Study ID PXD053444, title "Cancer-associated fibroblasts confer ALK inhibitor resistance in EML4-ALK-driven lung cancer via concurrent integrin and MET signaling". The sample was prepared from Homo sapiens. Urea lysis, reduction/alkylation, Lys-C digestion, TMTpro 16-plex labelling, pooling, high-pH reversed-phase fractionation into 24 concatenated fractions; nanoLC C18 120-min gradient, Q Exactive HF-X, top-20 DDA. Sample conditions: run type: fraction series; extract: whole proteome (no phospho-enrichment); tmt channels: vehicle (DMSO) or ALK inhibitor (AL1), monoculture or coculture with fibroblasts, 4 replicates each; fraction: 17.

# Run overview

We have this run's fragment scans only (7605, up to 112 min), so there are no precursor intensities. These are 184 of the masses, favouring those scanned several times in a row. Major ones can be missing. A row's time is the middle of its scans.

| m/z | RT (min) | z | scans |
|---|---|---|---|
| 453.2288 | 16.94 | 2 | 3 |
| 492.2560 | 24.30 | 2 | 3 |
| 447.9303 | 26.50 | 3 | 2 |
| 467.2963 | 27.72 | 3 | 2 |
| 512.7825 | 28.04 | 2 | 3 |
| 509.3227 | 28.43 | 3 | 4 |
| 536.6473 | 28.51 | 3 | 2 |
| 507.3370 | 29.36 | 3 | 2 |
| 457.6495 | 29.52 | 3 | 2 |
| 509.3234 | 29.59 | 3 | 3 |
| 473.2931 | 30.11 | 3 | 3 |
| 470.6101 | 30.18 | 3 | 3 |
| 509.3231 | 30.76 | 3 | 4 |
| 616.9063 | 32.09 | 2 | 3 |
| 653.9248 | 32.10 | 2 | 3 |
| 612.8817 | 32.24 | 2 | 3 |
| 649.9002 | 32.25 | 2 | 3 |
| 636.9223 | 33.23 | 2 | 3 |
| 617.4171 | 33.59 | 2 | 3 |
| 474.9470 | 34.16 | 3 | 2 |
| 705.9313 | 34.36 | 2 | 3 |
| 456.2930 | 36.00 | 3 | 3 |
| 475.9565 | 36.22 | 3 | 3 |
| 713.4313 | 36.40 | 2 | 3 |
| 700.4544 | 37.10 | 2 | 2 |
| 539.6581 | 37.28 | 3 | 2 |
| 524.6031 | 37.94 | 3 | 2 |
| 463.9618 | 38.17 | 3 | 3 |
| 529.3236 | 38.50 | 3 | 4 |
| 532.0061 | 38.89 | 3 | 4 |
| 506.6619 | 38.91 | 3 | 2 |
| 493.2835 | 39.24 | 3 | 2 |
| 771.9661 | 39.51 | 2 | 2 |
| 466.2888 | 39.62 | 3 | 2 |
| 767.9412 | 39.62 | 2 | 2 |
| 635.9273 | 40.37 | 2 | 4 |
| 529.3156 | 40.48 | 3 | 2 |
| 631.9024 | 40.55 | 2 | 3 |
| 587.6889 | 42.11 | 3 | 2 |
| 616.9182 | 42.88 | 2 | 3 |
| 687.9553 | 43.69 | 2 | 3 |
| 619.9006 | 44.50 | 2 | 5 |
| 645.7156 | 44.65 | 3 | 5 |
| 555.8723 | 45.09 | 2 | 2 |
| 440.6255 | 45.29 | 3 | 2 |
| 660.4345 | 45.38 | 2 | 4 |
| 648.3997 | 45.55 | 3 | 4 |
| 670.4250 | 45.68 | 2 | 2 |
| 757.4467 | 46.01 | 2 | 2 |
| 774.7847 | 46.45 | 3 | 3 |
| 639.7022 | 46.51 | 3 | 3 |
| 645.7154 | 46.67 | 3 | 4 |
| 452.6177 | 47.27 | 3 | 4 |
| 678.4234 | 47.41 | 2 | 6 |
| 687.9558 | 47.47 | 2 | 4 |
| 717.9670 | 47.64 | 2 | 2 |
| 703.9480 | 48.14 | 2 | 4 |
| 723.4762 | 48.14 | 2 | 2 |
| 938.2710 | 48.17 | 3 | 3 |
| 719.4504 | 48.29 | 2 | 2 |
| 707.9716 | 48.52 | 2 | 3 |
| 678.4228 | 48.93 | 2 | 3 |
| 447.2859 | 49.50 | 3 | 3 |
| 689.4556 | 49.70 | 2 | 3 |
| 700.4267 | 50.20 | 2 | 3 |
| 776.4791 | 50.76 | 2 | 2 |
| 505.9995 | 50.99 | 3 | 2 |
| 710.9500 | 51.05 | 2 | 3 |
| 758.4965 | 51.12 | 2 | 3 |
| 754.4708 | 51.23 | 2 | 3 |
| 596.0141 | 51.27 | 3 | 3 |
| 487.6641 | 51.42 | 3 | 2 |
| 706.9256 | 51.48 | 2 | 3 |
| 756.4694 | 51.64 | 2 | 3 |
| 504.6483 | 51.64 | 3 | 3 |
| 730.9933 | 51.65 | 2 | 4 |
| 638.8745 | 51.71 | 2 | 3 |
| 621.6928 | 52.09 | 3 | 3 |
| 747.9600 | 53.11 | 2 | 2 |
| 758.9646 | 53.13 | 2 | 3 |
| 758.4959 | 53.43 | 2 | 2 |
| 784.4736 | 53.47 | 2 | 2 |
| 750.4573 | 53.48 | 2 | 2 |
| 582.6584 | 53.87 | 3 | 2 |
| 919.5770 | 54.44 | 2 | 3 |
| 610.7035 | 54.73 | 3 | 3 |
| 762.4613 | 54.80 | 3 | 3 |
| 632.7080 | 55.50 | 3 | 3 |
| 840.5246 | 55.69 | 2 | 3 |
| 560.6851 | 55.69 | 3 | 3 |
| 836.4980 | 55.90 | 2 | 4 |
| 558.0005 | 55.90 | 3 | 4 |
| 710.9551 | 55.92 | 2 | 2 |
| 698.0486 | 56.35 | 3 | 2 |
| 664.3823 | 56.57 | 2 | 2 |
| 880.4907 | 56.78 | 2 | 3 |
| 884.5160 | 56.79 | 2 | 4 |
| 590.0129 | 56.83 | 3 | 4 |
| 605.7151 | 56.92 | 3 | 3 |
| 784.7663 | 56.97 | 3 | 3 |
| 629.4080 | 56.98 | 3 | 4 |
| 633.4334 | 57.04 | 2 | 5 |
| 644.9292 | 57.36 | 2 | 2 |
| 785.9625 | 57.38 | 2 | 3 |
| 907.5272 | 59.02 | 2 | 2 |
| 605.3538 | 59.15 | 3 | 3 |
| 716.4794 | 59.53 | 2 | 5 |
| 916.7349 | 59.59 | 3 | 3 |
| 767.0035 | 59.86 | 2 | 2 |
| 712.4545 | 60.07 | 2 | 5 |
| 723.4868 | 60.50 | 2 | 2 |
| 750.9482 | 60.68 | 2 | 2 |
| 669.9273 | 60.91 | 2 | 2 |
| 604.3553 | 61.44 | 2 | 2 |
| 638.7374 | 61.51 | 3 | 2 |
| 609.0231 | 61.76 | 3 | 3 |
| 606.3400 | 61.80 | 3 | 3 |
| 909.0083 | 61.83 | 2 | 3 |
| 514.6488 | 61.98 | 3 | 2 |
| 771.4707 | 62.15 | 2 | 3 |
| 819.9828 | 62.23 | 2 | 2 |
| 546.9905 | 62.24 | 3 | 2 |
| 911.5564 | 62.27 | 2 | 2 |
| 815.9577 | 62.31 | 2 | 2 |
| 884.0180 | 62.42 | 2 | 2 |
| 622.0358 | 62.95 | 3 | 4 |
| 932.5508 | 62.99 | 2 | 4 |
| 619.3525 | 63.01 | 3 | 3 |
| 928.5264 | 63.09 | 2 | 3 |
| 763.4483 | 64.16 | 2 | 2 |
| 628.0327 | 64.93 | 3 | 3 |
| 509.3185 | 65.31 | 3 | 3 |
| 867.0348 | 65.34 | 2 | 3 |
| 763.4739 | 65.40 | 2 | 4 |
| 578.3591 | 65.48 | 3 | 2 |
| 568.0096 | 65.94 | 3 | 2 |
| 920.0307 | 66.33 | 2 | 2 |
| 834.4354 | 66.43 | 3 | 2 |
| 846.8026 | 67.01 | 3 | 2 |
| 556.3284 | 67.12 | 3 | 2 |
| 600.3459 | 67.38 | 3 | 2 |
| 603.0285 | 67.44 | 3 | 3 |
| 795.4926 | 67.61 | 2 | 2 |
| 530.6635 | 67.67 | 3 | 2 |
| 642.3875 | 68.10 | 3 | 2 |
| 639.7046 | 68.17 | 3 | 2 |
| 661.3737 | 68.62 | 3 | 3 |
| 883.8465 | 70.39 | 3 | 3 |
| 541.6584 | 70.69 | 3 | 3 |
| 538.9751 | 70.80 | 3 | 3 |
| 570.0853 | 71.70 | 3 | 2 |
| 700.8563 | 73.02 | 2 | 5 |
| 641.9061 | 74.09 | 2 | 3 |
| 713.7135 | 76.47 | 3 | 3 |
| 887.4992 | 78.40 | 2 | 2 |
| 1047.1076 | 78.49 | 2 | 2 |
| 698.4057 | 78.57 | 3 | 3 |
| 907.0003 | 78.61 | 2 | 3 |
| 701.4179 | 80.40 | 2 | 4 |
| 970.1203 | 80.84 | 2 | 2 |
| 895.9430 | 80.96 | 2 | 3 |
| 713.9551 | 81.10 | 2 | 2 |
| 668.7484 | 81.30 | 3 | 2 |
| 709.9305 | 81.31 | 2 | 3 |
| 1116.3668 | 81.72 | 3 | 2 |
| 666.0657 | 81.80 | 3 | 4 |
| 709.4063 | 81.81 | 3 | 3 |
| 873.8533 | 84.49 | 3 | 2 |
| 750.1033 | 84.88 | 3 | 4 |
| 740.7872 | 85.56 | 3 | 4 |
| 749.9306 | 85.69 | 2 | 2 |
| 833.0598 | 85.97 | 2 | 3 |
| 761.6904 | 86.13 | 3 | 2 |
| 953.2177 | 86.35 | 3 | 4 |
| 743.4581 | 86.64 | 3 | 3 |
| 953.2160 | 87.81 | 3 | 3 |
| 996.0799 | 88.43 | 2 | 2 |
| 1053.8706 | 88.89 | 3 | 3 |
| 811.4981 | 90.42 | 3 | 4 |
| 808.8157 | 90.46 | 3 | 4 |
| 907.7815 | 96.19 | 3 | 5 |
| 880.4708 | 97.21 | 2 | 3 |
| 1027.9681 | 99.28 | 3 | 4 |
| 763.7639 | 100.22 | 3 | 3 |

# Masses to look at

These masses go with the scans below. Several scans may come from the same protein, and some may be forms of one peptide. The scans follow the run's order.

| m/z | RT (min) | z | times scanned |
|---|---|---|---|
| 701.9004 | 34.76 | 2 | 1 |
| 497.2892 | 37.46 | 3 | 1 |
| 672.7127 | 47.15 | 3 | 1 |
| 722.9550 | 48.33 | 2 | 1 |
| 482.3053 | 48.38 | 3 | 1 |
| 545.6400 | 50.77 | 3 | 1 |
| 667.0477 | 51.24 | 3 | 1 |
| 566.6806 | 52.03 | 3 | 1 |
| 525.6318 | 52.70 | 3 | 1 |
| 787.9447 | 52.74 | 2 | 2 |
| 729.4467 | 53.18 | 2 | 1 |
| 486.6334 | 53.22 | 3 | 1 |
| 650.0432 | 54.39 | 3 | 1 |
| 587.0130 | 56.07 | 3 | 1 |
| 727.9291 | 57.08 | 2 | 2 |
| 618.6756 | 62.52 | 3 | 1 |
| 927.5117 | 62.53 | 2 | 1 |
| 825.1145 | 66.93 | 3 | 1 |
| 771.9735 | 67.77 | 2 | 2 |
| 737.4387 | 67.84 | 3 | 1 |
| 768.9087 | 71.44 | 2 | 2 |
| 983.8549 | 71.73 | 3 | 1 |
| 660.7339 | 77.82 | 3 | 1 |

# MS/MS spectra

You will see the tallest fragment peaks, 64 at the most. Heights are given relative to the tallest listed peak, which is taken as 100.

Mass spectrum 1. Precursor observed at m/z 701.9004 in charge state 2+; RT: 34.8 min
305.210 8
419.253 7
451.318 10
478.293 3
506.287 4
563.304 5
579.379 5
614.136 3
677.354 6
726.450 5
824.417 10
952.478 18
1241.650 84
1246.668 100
Ions assigned: 419.253 (b1), 451.318 (y1), 478.293 (a2), 506.287 (b2), 563.304 (b3), 579.379 (y2), 677.354 (b4), 726.450 (y3), 824.417 (b5), 952.478 (b6)
Proposed sequence: (+304.21)-NSGNFQK(+304.21)
Reliability: almost certain, 99%
Source protein: ATP-dependent DNA helicase Q1 (RECQL, P46063)

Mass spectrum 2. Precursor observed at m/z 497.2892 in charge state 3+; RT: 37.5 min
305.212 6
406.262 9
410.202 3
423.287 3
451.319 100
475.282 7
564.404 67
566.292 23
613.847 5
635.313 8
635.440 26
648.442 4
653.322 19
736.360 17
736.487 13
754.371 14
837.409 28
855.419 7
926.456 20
Ions assigned: 305.212 (tag ion), 406.262 (b1), 451.319 (y1), 564.404 (y2), 566.292 (b2), 635.313 (b3-H2O), 635.440 (y3), 653.322 (b3), 736.360 (b4-H2O), 736.487 (y4), 754.371 (b4), 837.409 (b5-H2O), 855.419 (b5), 926.456 (b6)
Proposed sequence: (+304.21)-TC(+57.02)STTALK(+304.21)
Reliability: almost certain, 99%
Source protein: Heterochromatin protein 1-binding protein 3 (HP1BP3, Q5SSJ5)

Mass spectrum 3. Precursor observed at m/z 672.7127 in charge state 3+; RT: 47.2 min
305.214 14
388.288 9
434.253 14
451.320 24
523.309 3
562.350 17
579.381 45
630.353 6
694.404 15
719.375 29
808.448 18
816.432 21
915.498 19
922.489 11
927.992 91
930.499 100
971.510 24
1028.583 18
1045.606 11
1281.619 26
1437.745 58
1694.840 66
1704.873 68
Ions assigned: 305.214 (tag ion), 434.253 (b1), 451.320 (y1), 523.309 (b6 2+), 562.350 (y2-NH3), 579.381 (y2), 630.353 (b3-NH3), 694.404 (y3), 719.375 (b9 2+), 808.448 (y4), 816.432 (b4-NH3), 915.498 (b5-NH3), 971.510 (y5), 1028.583 (b6-NH3), 1045.606 (b6), 1437.745 (b9)
Proposed sequence: (+304.21)-EGRWVIYNDQK(+304.21)
Reliability: almost certain, 99%
Source protein: Ubiquitin carboxyl-terminal hydrolase 5 (USP5, P45974)

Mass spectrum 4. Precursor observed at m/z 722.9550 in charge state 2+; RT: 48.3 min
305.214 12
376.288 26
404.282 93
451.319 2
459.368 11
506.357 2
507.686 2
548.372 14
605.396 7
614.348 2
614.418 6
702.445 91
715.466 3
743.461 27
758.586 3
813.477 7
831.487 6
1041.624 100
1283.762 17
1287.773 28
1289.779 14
Ions assigned: 305.214 (tag ion), 376.288 (a1), 404.282 (b1), 451.319 (y1), 548.372 (y2), 605.396 (y3), 614.418 (b3), 702.445 (y4), 715.466 (a4), 743.461 (b4), 813.477 (y5-H2O), 831.487 (y5), 1041.624 (y7)
Proposed sequence: (+304.21)-VPLEPGPK(+304.21)
Reliability: almost certain, 99%
Source protein: Vasorin (VASN, Q6EMK4)

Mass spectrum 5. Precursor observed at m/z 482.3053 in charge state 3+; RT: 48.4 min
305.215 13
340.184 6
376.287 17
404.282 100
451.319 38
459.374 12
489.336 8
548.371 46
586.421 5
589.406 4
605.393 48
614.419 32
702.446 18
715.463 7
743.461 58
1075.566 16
Same neutral mass as scan 4, in a different charge state and at about the same time. Shared peaks include that scan's b1, b3, b4, y1, y2, y3 and y4.
Ions assigned: 305.215 (tag ion), 340.184 (int PLE), 376.287 (a1), 404.282 (b1), 451.319 (y1), 548.371 (y2), 586.421 (a3), 605.393 (y3), 614.419 (b3), 702.446 (y4), 715.463 (a4), 743.461 (b4)
Proposed sequence: (+304.21)-VPLEPGPK(+304.21)
Reliability: almost certain, 99%
Source protein: Vasorin (VASN, Q6EMK4)

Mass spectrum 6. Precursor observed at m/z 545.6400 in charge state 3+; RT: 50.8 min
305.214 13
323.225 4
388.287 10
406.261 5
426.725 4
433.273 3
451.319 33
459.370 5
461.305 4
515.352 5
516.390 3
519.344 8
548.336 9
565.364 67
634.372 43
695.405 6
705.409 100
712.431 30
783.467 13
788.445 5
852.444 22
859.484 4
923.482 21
Ions assigned: 305.214 (tag ion), 406.261 (b1), 451.319 (y1), 519.344 (b2), 548.336 (y2-NH3), 565.364 (y2), 634.372 (b3), 695.405 (y3-NH3), 705.409 (b4), 712.431 (y3), 783.467 (y4), 788.445 (b5-CH4SO), 852.444 (b5), 859.484 (b6-CH4SO), 923.482 (b6)
Proposed sequence: (+304.21)-TLDAM(+15.99)AFNK(+304.21)
Reliability: almost certain, 99%
Source protein: Beta-hexosaminidase subunit beta (HEXB, P07686)

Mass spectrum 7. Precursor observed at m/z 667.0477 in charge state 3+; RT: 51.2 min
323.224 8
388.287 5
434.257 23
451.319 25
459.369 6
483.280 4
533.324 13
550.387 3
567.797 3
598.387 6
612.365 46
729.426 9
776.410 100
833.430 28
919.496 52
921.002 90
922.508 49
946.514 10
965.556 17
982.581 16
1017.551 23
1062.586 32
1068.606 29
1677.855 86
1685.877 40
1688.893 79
Ions assigned: 434.257 (b1), 451.319 (y1), 483.280 (y5-NH3 2+), 533.324 (b2), 598.387 (y2), 612.365 (y8 2+), 729.426 (y3), 776.410 (b4), 833.430 (b5), 946.514 (b6), 965.556 (y5-NH3), 982.581 (y5), 1017.551 (b7)
Proposed sequence: (+304.21)-EVQDGIAPRMFK(+304.21)
Reliability: almost certain, 99%
Source protein: Ubiquitin carboxyl-terminal hydrolase 5 (USP5, P45974)

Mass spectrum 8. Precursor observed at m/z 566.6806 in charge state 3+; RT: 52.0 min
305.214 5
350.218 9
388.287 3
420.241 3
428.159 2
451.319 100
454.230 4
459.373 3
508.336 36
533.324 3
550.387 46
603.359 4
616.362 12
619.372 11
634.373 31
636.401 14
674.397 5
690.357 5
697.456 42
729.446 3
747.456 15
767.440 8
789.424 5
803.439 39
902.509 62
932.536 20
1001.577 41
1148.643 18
Ions assigned: 305.214 (tag ion), 350.218 (b3), 451.319 (y1), 454.230 (int PGVAE), 550.387 (y2), 603.359 (b6), 674.397 (b7), 697.456 (y3), 803.439 (b8), 902.509 (b9), 1001.577 (b10), 1148.643 (b11)
Proposed sequence: LVHPGVAEVVFVK(+304.21)
Reliability: almost certain, 99%
Source protein: Polymerase delta-interacting protein 3 (POLDIP3, Q9BY77)

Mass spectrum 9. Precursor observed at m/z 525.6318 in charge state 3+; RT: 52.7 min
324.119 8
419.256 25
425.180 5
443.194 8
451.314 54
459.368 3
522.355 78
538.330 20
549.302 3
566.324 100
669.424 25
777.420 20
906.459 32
Ions assigned: 419.256 (b1), 451.314 (y1), 522.355 (y2), 538.330 (a2), 549.302 (b2-NH3), 566.324 (b2), 669.424 (y3), 777.420 (b4), 906.459 (b5)
Proposed sequence: (+304.21)-NFPNEFAK(+304.21)
Reliability: almost certain, 99%
Source protein: Density-regulated protein (DENR, O43583)

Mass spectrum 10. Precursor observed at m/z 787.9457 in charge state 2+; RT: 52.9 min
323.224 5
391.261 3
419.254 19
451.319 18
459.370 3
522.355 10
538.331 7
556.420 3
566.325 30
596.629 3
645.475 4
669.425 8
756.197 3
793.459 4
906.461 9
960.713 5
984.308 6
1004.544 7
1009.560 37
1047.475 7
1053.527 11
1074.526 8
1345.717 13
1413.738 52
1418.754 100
The same neutral mass as scan 9, at another charge and at about the same time. Shared peaks include scan 9's b1, b2, b5, y1, y2 and y3.
Ions assigned: 391.261 (a1), 419.254 (b1), 451.319 (y1), 522.355 (y2), 538.331 (a2), 566.325 (b2), 669.425 (y3), 906.461 (b5), 1009.560 (y6), 1053.527 (b6)
Proposed sequence: (+304.21)-NFPNEFAK(+304.21)
Reliability: almost certain, 99%
Source protein: Density-regulated protein (DENR, O43583)

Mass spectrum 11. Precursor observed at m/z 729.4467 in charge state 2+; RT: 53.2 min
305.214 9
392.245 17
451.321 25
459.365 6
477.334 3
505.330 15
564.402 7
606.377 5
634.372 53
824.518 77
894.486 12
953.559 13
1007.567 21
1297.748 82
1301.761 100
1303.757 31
Ions assigned: 305.214 (tag ion), 392.245 (b1), 451.321 (y1), 477.334 (a2), 505.330 (b2), 564.402 (y2), 606.377 (a3), 634.372 (b3), 824.518 (y4), 894.486 (b5), 953.559 (y5), 1007.567 (b6)
Proposed sequence: (+304.21)-SIEPYLK(+304.21)
Reliability: almost certain, 99%
Source protein: Succinate dehydrogenase [ubiquinone] iron-sulfur subunit, mitochondrial (SDHB, P21912)

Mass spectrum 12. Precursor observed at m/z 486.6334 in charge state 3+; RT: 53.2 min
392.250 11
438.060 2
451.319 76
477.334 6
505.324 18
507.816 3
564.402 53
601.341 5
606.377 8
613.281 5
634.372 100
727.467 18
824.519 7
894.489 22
The same neutral mass as scan 11, in a different charge state and at about the same time. Recurring here: that scan's b1, b2, b3, b5, y1, y2 and y4.
Ions assigned: 392.250 (b1), 451.319 (y1), 477.334 (a2), 505.324 (b2), 564.402 (y2), 606.377 (a3), 634.372 (b3), 727.467 (y3), 824.519 (y4), 894.489 (b5)
Proposed sequence: (+304.21)-SIEPYLK(+304.21)
Reliability: almost certain, 99%
Source protein: Succinate dehydrogenase [ubiquinone] iron-sulfur subunit, mitochondrial (SDHB, P21912)

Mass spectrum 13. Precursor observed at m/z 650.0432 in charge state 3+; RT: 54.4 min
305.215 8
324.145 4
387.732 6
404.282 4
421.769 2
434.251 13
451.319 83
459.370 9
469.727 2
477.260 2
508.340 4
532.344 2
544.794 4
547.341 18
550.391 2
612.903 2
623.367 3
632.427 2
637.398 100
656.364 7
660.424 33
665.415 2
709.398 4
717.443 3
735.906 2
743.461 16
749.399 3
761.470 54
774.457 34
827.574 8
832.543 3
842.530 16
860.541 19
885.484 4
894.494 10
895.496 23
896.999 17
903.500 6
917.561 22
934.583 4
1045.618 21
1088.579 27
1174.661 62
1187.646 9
Ions assigned: 305.215 (tag ion), 324.145 (int HW), 387.732 (y3 2+), 434.251 (b1), 451.319 (y1), 544.794 (y6 2+), 547.341 (b2), 632.427 (a3), 637.398 (y2), 656.364 (b9 2+), 660.424 (b3), 743.461 (b4-H2O), 749.399 (b10 2+), 761.470 (b4), 774.457 (y3), 832.543 (a5), 842.530 (b5-H2O), 860.541 (b5), 885.484 (y4-H2O), 903.500 (y4), 917.561 (b6), 1045.618 (b7), 1088.579 (y6), 1174.661 (b8), 1187.646 (y7)
Proposed sequence: (+304.21)-ELLTVGQEHWK(+304.21)
Reliability: almost certain, 99%
Source protein: Sorting nexin-9 (SNX9, Q9Y5X1)

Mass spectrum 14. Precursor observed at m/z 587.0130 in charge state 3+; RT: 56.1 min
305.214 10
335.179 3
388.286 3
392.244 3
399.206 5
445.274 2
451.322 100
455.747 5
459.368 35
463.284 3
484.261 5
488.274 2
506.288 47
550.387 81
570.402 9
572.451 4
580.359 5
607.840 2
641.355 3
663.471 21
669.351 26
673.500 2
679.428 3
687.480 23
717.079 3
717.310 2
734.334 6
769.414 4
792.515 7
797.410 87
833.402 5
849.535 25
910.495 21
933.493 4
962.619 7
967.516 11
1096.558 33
Ions assigned: 305.214 (tag ion), 392.244 (b1), 451.322 (y1), 488.274 (b2-H2O), 506.288 (b2), 550.387 (y2), 641.355 (a3), 663.471 (y3), 669.351 (b3), 769.414 (a4), 792.515 (y4), 797.410 (b4), 849.535 (y5), 910.495 (b5), 962.619 (y6), 967.516 (b6), 1096.558 (b7)
Proposed sequence: (+304.21)-SNYQLGELVK(+304.21)
Reliability: almost certain, 99%
Source protein: Exportin-7 (XPO7, Q9UIA9)

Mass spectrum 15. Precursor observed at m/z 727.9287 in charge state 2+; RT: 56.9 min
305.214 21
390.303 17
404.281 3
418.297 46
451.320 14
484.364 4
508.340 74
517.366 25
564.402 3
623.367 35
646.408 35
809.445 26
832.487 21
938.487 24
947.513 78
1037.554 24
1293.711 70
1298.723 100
Ions assigned: 305.214 (tag ion), 390.303 (a1), 418.297 (b1), 451.320 (y1), 508.340 (y2), 517.366 (b2), 623.367 (y3), 646.408 (b3), 809.445 (y4), 832.487 (b4), 938.487 (y5), 947.513 (b5), 1037.554 (y6)
Proposed sequence: (+304.21)-IVEWN(+0.98)GK(+304.21)
Reliability: almost certain, 99%
Source protein: Lysosome membrane protein 2 (SCARB2, Q14108)

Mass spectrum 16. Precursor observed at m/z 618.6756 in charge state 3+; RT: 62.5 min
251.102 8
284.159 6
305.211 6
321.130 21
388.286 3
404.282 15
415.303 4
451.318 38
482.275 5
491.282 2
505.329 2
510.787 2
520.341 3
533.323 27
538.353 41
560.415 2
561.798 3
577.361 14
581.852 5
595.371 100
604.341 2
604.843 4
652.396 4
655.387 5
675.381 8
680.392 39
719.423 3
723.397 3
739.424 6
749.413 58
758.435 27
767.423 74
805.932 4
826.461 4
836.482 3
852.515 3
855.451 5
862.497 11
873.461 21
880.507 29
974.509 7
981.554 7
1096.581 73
Ions assigned: 305.211 (tag ion), 404.282 (b1), 451.318 (y1), 505.329 (a2), 520.341 (y2-H2O), 533.323 (b2), 538.353 (y2), 577.361 (y3-H2O), 595.371 (y3), 652.396 (a3), 680.392 (b3), 739.424 (a4), 749.413 (b4-H2O), 758.435 (y4), 767.423 (b4), 852.515 (a5), 855.451 (y5-H2O), 862.497 (b5-H2O), 873.461 (y5), 880.507 (b5), 974.509 (y6), 981.554 (b6), 1096.581 (b7)
Proposed sequence: (+304.21)-VEFSLTDYGSK(+304.21)
Reliability: almost certain, 99%
Source protein: Collagen alpha-3(VI) chain (COL6A3, P12111)

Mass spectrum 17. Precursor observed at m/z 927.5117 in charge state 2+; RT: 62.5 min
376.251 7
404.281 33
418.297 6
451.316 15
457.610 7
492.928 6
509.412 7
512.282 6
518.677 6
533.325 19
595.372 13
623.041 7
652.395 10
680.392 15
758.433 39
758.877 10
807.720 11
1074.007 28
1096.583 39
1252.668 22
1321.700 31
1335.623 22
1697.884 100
Same neutral mass as scan 16, at another charge and at about the same time. Shared peaks include that scan's b1, b2, b3, b7, y1, y3 and y4.
Ions assigned: 404.281 (b1), 451.316 (y1), 533.325 (b2), 595.372 (y3), 652.395 (a3), 680.392 (b3), 758.433 (y4), 1096.583 (b7), 1321.700 (y9)
Proposed sequence: (+304.21)-VEFSLTDYGSK(+304.21)
Reliability: almost certain, 99%
Source protein: Collagen alpha-3(VI) chain (COL6A3, P12111)

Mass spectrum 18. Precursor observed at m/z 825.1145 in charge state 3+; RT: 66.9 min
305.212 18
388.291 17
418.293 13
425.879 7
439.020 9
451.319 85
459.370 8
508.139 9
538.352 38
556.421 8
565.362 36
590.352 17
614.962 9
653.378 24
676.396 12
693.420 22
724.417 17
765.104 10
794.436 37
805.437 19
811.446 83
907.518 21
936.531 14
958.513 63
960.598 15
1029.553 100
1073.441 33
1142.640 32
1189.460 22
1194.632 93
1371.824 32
Ions assigned: 305.212 (tag ion), 418.293 (b1), 451.319 (y1), 538.352 (y2), 590.352 (b3), 653.378 (y3), 724.417 (y4), 794.436 (b5), 811.446 (y5), 907.518 (b6), 958.513 (y6), 1029.553 (y7), 1142.640 (y8), 1194.632 (b9)
Proposed sequence: (+304.21)-IGDFGLATDHLAFSADSK(+304.21)
Reliability: almost certain, 99%
Source protein: eIF-2-alpha kinase GCN2 (EIF2AK4, Q9P2K8)

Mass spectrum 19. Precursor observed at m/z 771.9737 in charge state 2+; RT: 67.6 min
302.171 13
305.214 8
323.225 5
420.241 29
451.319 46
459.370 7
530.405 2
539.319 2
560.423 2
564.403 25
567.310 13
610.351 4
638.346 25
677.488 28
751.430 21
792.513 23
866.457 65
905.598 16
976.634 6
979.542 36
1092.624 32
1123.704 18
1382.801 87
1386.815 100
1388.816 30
Ions assigned: 305.214 (tag ion), 420.241 (b1), 451.319 (y1), 539.319 (a2), 564.403 (y2), 567.310 (b2), 610.351 (a3), 638.346 (b3), 677.488 (y3), 751.430 (b4), 792.513 (y4), 866.457 (b5), 905.598 (y5), 976.634 (y6), 979.542 (b6), 1092.624 (b7), 1123.704 (y7)
Proposed sequence: (+304.21)-DFAIDIIK(+304.21)
Reliability: almost certain, 99%
Source protein: Inorganic pyrophosphatase (PPA1, Q15181)

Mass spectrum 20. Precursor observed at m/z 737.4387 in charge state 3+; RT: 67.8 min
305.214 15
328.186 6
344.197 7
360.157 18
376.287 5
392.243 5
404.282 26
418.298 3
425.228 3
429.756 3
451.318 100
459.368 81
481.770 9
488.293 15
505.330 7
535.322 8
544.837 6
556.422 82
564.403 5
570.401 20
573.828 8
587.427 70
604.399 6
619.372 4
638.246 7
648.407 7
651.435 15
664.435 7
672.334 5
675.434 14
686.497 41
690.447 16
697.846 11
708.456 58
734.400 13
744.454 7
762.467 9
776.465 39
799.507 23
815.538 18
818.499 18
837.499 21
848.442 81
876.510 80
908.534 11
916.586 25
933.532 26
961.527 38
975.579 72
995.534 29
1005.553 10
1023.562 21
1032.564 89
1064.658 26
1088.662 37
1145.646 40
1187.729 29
Ions assigned: 305.214 (tag ion), 328.186 (int LVD), 376.287 (a1), 404.282 (b1), 451.318 (y1), 604.399 (b3), 651.435 (y3), 675.434 (b4), 690.447 (y4-H2O), 708.456 (y4), 744.454 (b5-H2O), 762.467 (b5), 837.499 (y5), 876.510 (b6), 908.534 (y6), 975.579 (b7), 1005.553 (y7-H2O), 1023.562 (y7), 1088.662 (b8), 1187.729 (b9)
Proposed sequence: (+304.21)-VLSASNVLVDAEGTVK(+304.21)
Reliability: highly likely, 90%
Source protein: eIF-2-alpha kinase GCN2 (EIF2AK4, Q9P2K8)

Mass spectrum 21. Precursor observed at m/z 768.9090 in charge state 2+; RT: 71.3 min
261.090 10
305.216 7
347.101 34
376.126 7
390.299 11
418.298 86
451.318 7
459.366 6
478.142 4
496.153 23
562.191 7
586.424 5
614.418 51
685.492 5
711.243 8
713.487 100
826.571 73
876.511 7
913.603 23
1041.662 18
Ions assigned: 261.090 (y2-H2O), 305.216 (tag ion), 347.101 (int C(+57.02)GE), 376.126 (int SQC(+57.02)), 390.299 (a1), 418.298 (b1), 478.142 (y4-H2O), 496.153 (y4), 586.424 (a3), 614.418 (b3), 685.492 (a4), 711.243 (y6), 713.487 (b4), 826.571 (b5), 913.603 (b6), 1041.662 (b7)
Proposed sequence: (+304.21)-LPVVISQC(+57.02)GEM
Reliability: almost certain, 99%
Source protein: Peptidyl-prolyl cis-trans isomerase H (PPIH, O43447)

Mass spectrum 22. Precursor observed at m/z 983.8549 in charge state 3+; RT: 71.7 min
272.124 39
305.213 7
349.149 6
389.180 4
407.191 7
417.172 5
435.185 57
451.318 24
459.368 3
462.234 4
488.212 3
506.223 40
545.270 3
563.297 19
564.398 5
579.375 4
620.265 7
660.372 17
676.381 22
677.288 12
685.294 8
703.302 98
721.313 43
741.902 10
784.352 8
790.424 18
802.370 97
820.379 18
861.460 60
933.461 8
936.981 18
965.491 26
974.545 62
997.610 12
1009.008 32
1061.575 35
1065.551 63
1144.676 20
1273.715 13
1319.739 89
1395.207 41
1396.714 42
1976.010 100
Ions assigned: 305.213 (tag ion), 451.318 (y1), 488.212 (int PNEF), 563.297 (b2), 564.398 (y2), 676.381 (b3), 790.424 (b4), 861.460 (b5), 974.545 (b6), 997.610 (y5), 1061.575 (b7), 1144.676 (y6), 1273.715 (y7), 1976.010 (y14)
Proposed sequence: (+304.21)-EELNAISGPNEFAEFYNRLK(+304.21)
Reliability: almost certain, 99%
Source protein: Splicing factor 3A subunit 3 (SF3A3, Q12874)

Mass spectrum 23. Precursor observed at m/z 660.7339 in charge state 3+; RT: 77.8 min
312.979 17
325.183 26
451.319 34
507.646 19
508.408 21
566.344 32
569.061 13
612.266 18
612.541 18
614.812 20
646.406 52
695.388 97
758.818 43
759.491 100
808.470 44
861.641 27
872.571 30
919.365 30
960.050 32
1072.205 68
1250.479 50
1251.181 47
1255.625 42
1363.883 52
Ions assigned: 451.319 (y1), 566.344 (y2), 646.406 (b3), 695.388 (y3), 759.491 (b4), 808.470 (y4), 872.571 (b5)
Proposed sequence: (+304.21)-DLILLGATAIEDK(+304.21)
Reliability: almost certain, 99%
Source protein: Phospholipid-transporting ATPase IC (ATP8B1, O43520)

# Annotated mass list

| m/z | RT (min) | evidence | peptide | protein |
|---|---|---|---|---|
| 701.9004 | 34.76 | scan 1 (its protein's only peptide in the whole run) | (+304.21)-NSGNFQK(+304.21) | RECQL (rests on one peptide) |
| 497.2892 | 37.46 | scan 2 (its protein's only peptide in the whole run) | (+304.21)-TC(+57.02)STTALK(+304.21) | HP1BP3 (rests on one peptide) |
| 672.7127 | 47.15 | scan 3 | (+304.21)-EGRWVIYNDQK(+304.21) | USP5 |
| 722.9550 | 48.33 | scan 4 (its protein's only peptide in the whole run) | (+304.21)-VPLEPGPK(+304.21) | VASN (rests on one peptide) |
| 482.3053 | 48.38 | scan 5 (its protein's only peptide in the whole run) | (+304.21)-VPLEPGPK(+304.21) | VASN (rests on one peptide) |
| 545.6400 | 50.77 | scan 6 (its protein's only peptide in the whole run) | (+304.21)-TLDAM(+15.99)AFNK(+304.21) | HEXB (rests on one peptide) |
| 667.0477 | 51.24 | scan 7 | (+304.21)-EVQDGIAPRMFK(+304.21) | USP5 |
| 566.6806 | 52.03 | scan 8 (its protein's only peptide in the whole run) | LVHPGVAEVVFVK(+304.21) | POLDIP3 (rests on one peptide) |
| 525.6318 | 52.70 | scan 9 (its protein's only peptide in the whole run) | (+304.21)-NFPNEFAK(+304.21) | DENR (rests on one peptide) |
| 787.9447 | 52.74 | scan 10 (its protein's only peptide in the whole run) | (+304.21)-NFPNEFAK(+304.21) | DENR (rests on one peptide) |
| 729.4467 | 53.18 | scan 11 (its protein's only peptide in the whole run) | (+304.21)-SIEPYLK(+304.21) | SDHB (rests on one peptide) |
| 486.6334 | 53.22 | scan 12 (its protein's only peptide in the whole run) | (+304.21)-SIEPYLK(+304.21) | SDHB (rests on one peptide) |
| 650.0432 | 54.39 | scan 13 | (+304.21)-ELLTVGQEHWK(+304.21) | SNX9 |
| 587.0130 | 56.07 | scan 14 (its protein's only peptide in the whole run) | (+304.21)-SNYQLGELVK(+304.21) | XPO7 (rests on one peptide) |
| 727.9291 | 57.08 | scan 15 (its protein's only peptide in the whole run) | (+304.21)-IVEWN(+0.98)GK(+304.21) | SCARB2 (rests on one peptide) |
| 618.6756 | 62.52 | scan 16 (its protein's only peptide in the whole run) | (+304.21)-VEFSLTDYGSK(+304.21) | COL6A3 (rests on one peptide) |
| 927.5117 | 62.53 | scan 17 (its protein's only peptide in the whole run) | (+304.21)-VEFSLTDYGSK(+304.21) | COL6A3 (rests on one peptide) |
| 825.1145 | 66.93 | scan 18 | (+304.21)-IGDFGLATDHLAFSADSK(+304.21) | EIF2AK4 |
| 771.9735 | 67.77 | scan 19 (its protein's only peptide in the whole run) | (+304.21)-DFAIDIIK(+304.21) | PPA1 (rests on one peptide) |
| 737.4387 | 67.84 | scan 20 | (+304.21)-VLSASNVLVDAEGTVK(+304.21) | EIF2AK4 |
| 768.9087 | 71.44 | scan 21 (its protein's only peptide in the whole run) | (+304.21)-LPVVISQC(+57.02)GEM | PPIH (rests on one peptide) |
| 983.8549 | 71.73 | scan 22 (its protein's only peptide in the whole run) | (+304.21)-EELNAISGPNEFAEFYNRLK(+304.21) | SF3A3 (rests on one peptide) |
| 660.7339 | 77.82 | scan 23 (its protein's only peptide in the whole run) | (+304.21)-DLILLGATAIEDK(+304.21) | ATP8B1 (rests on one peptide) |

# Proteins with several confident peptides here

- Scans 3 and 7: 2 peptides of Ubiquitin carboxyl-terminal hydrolase 5 (USP5, P45974). These scans cover residues 407-418 and 826-836 of its 858 residues.
- Scans 18 and 20: 2 peptides of eIF-2-alpha kinase GCN2 (EIF2AK4, Q9P2K8). These scans cover residues 425-440 and 864-881 of its 1649 residues.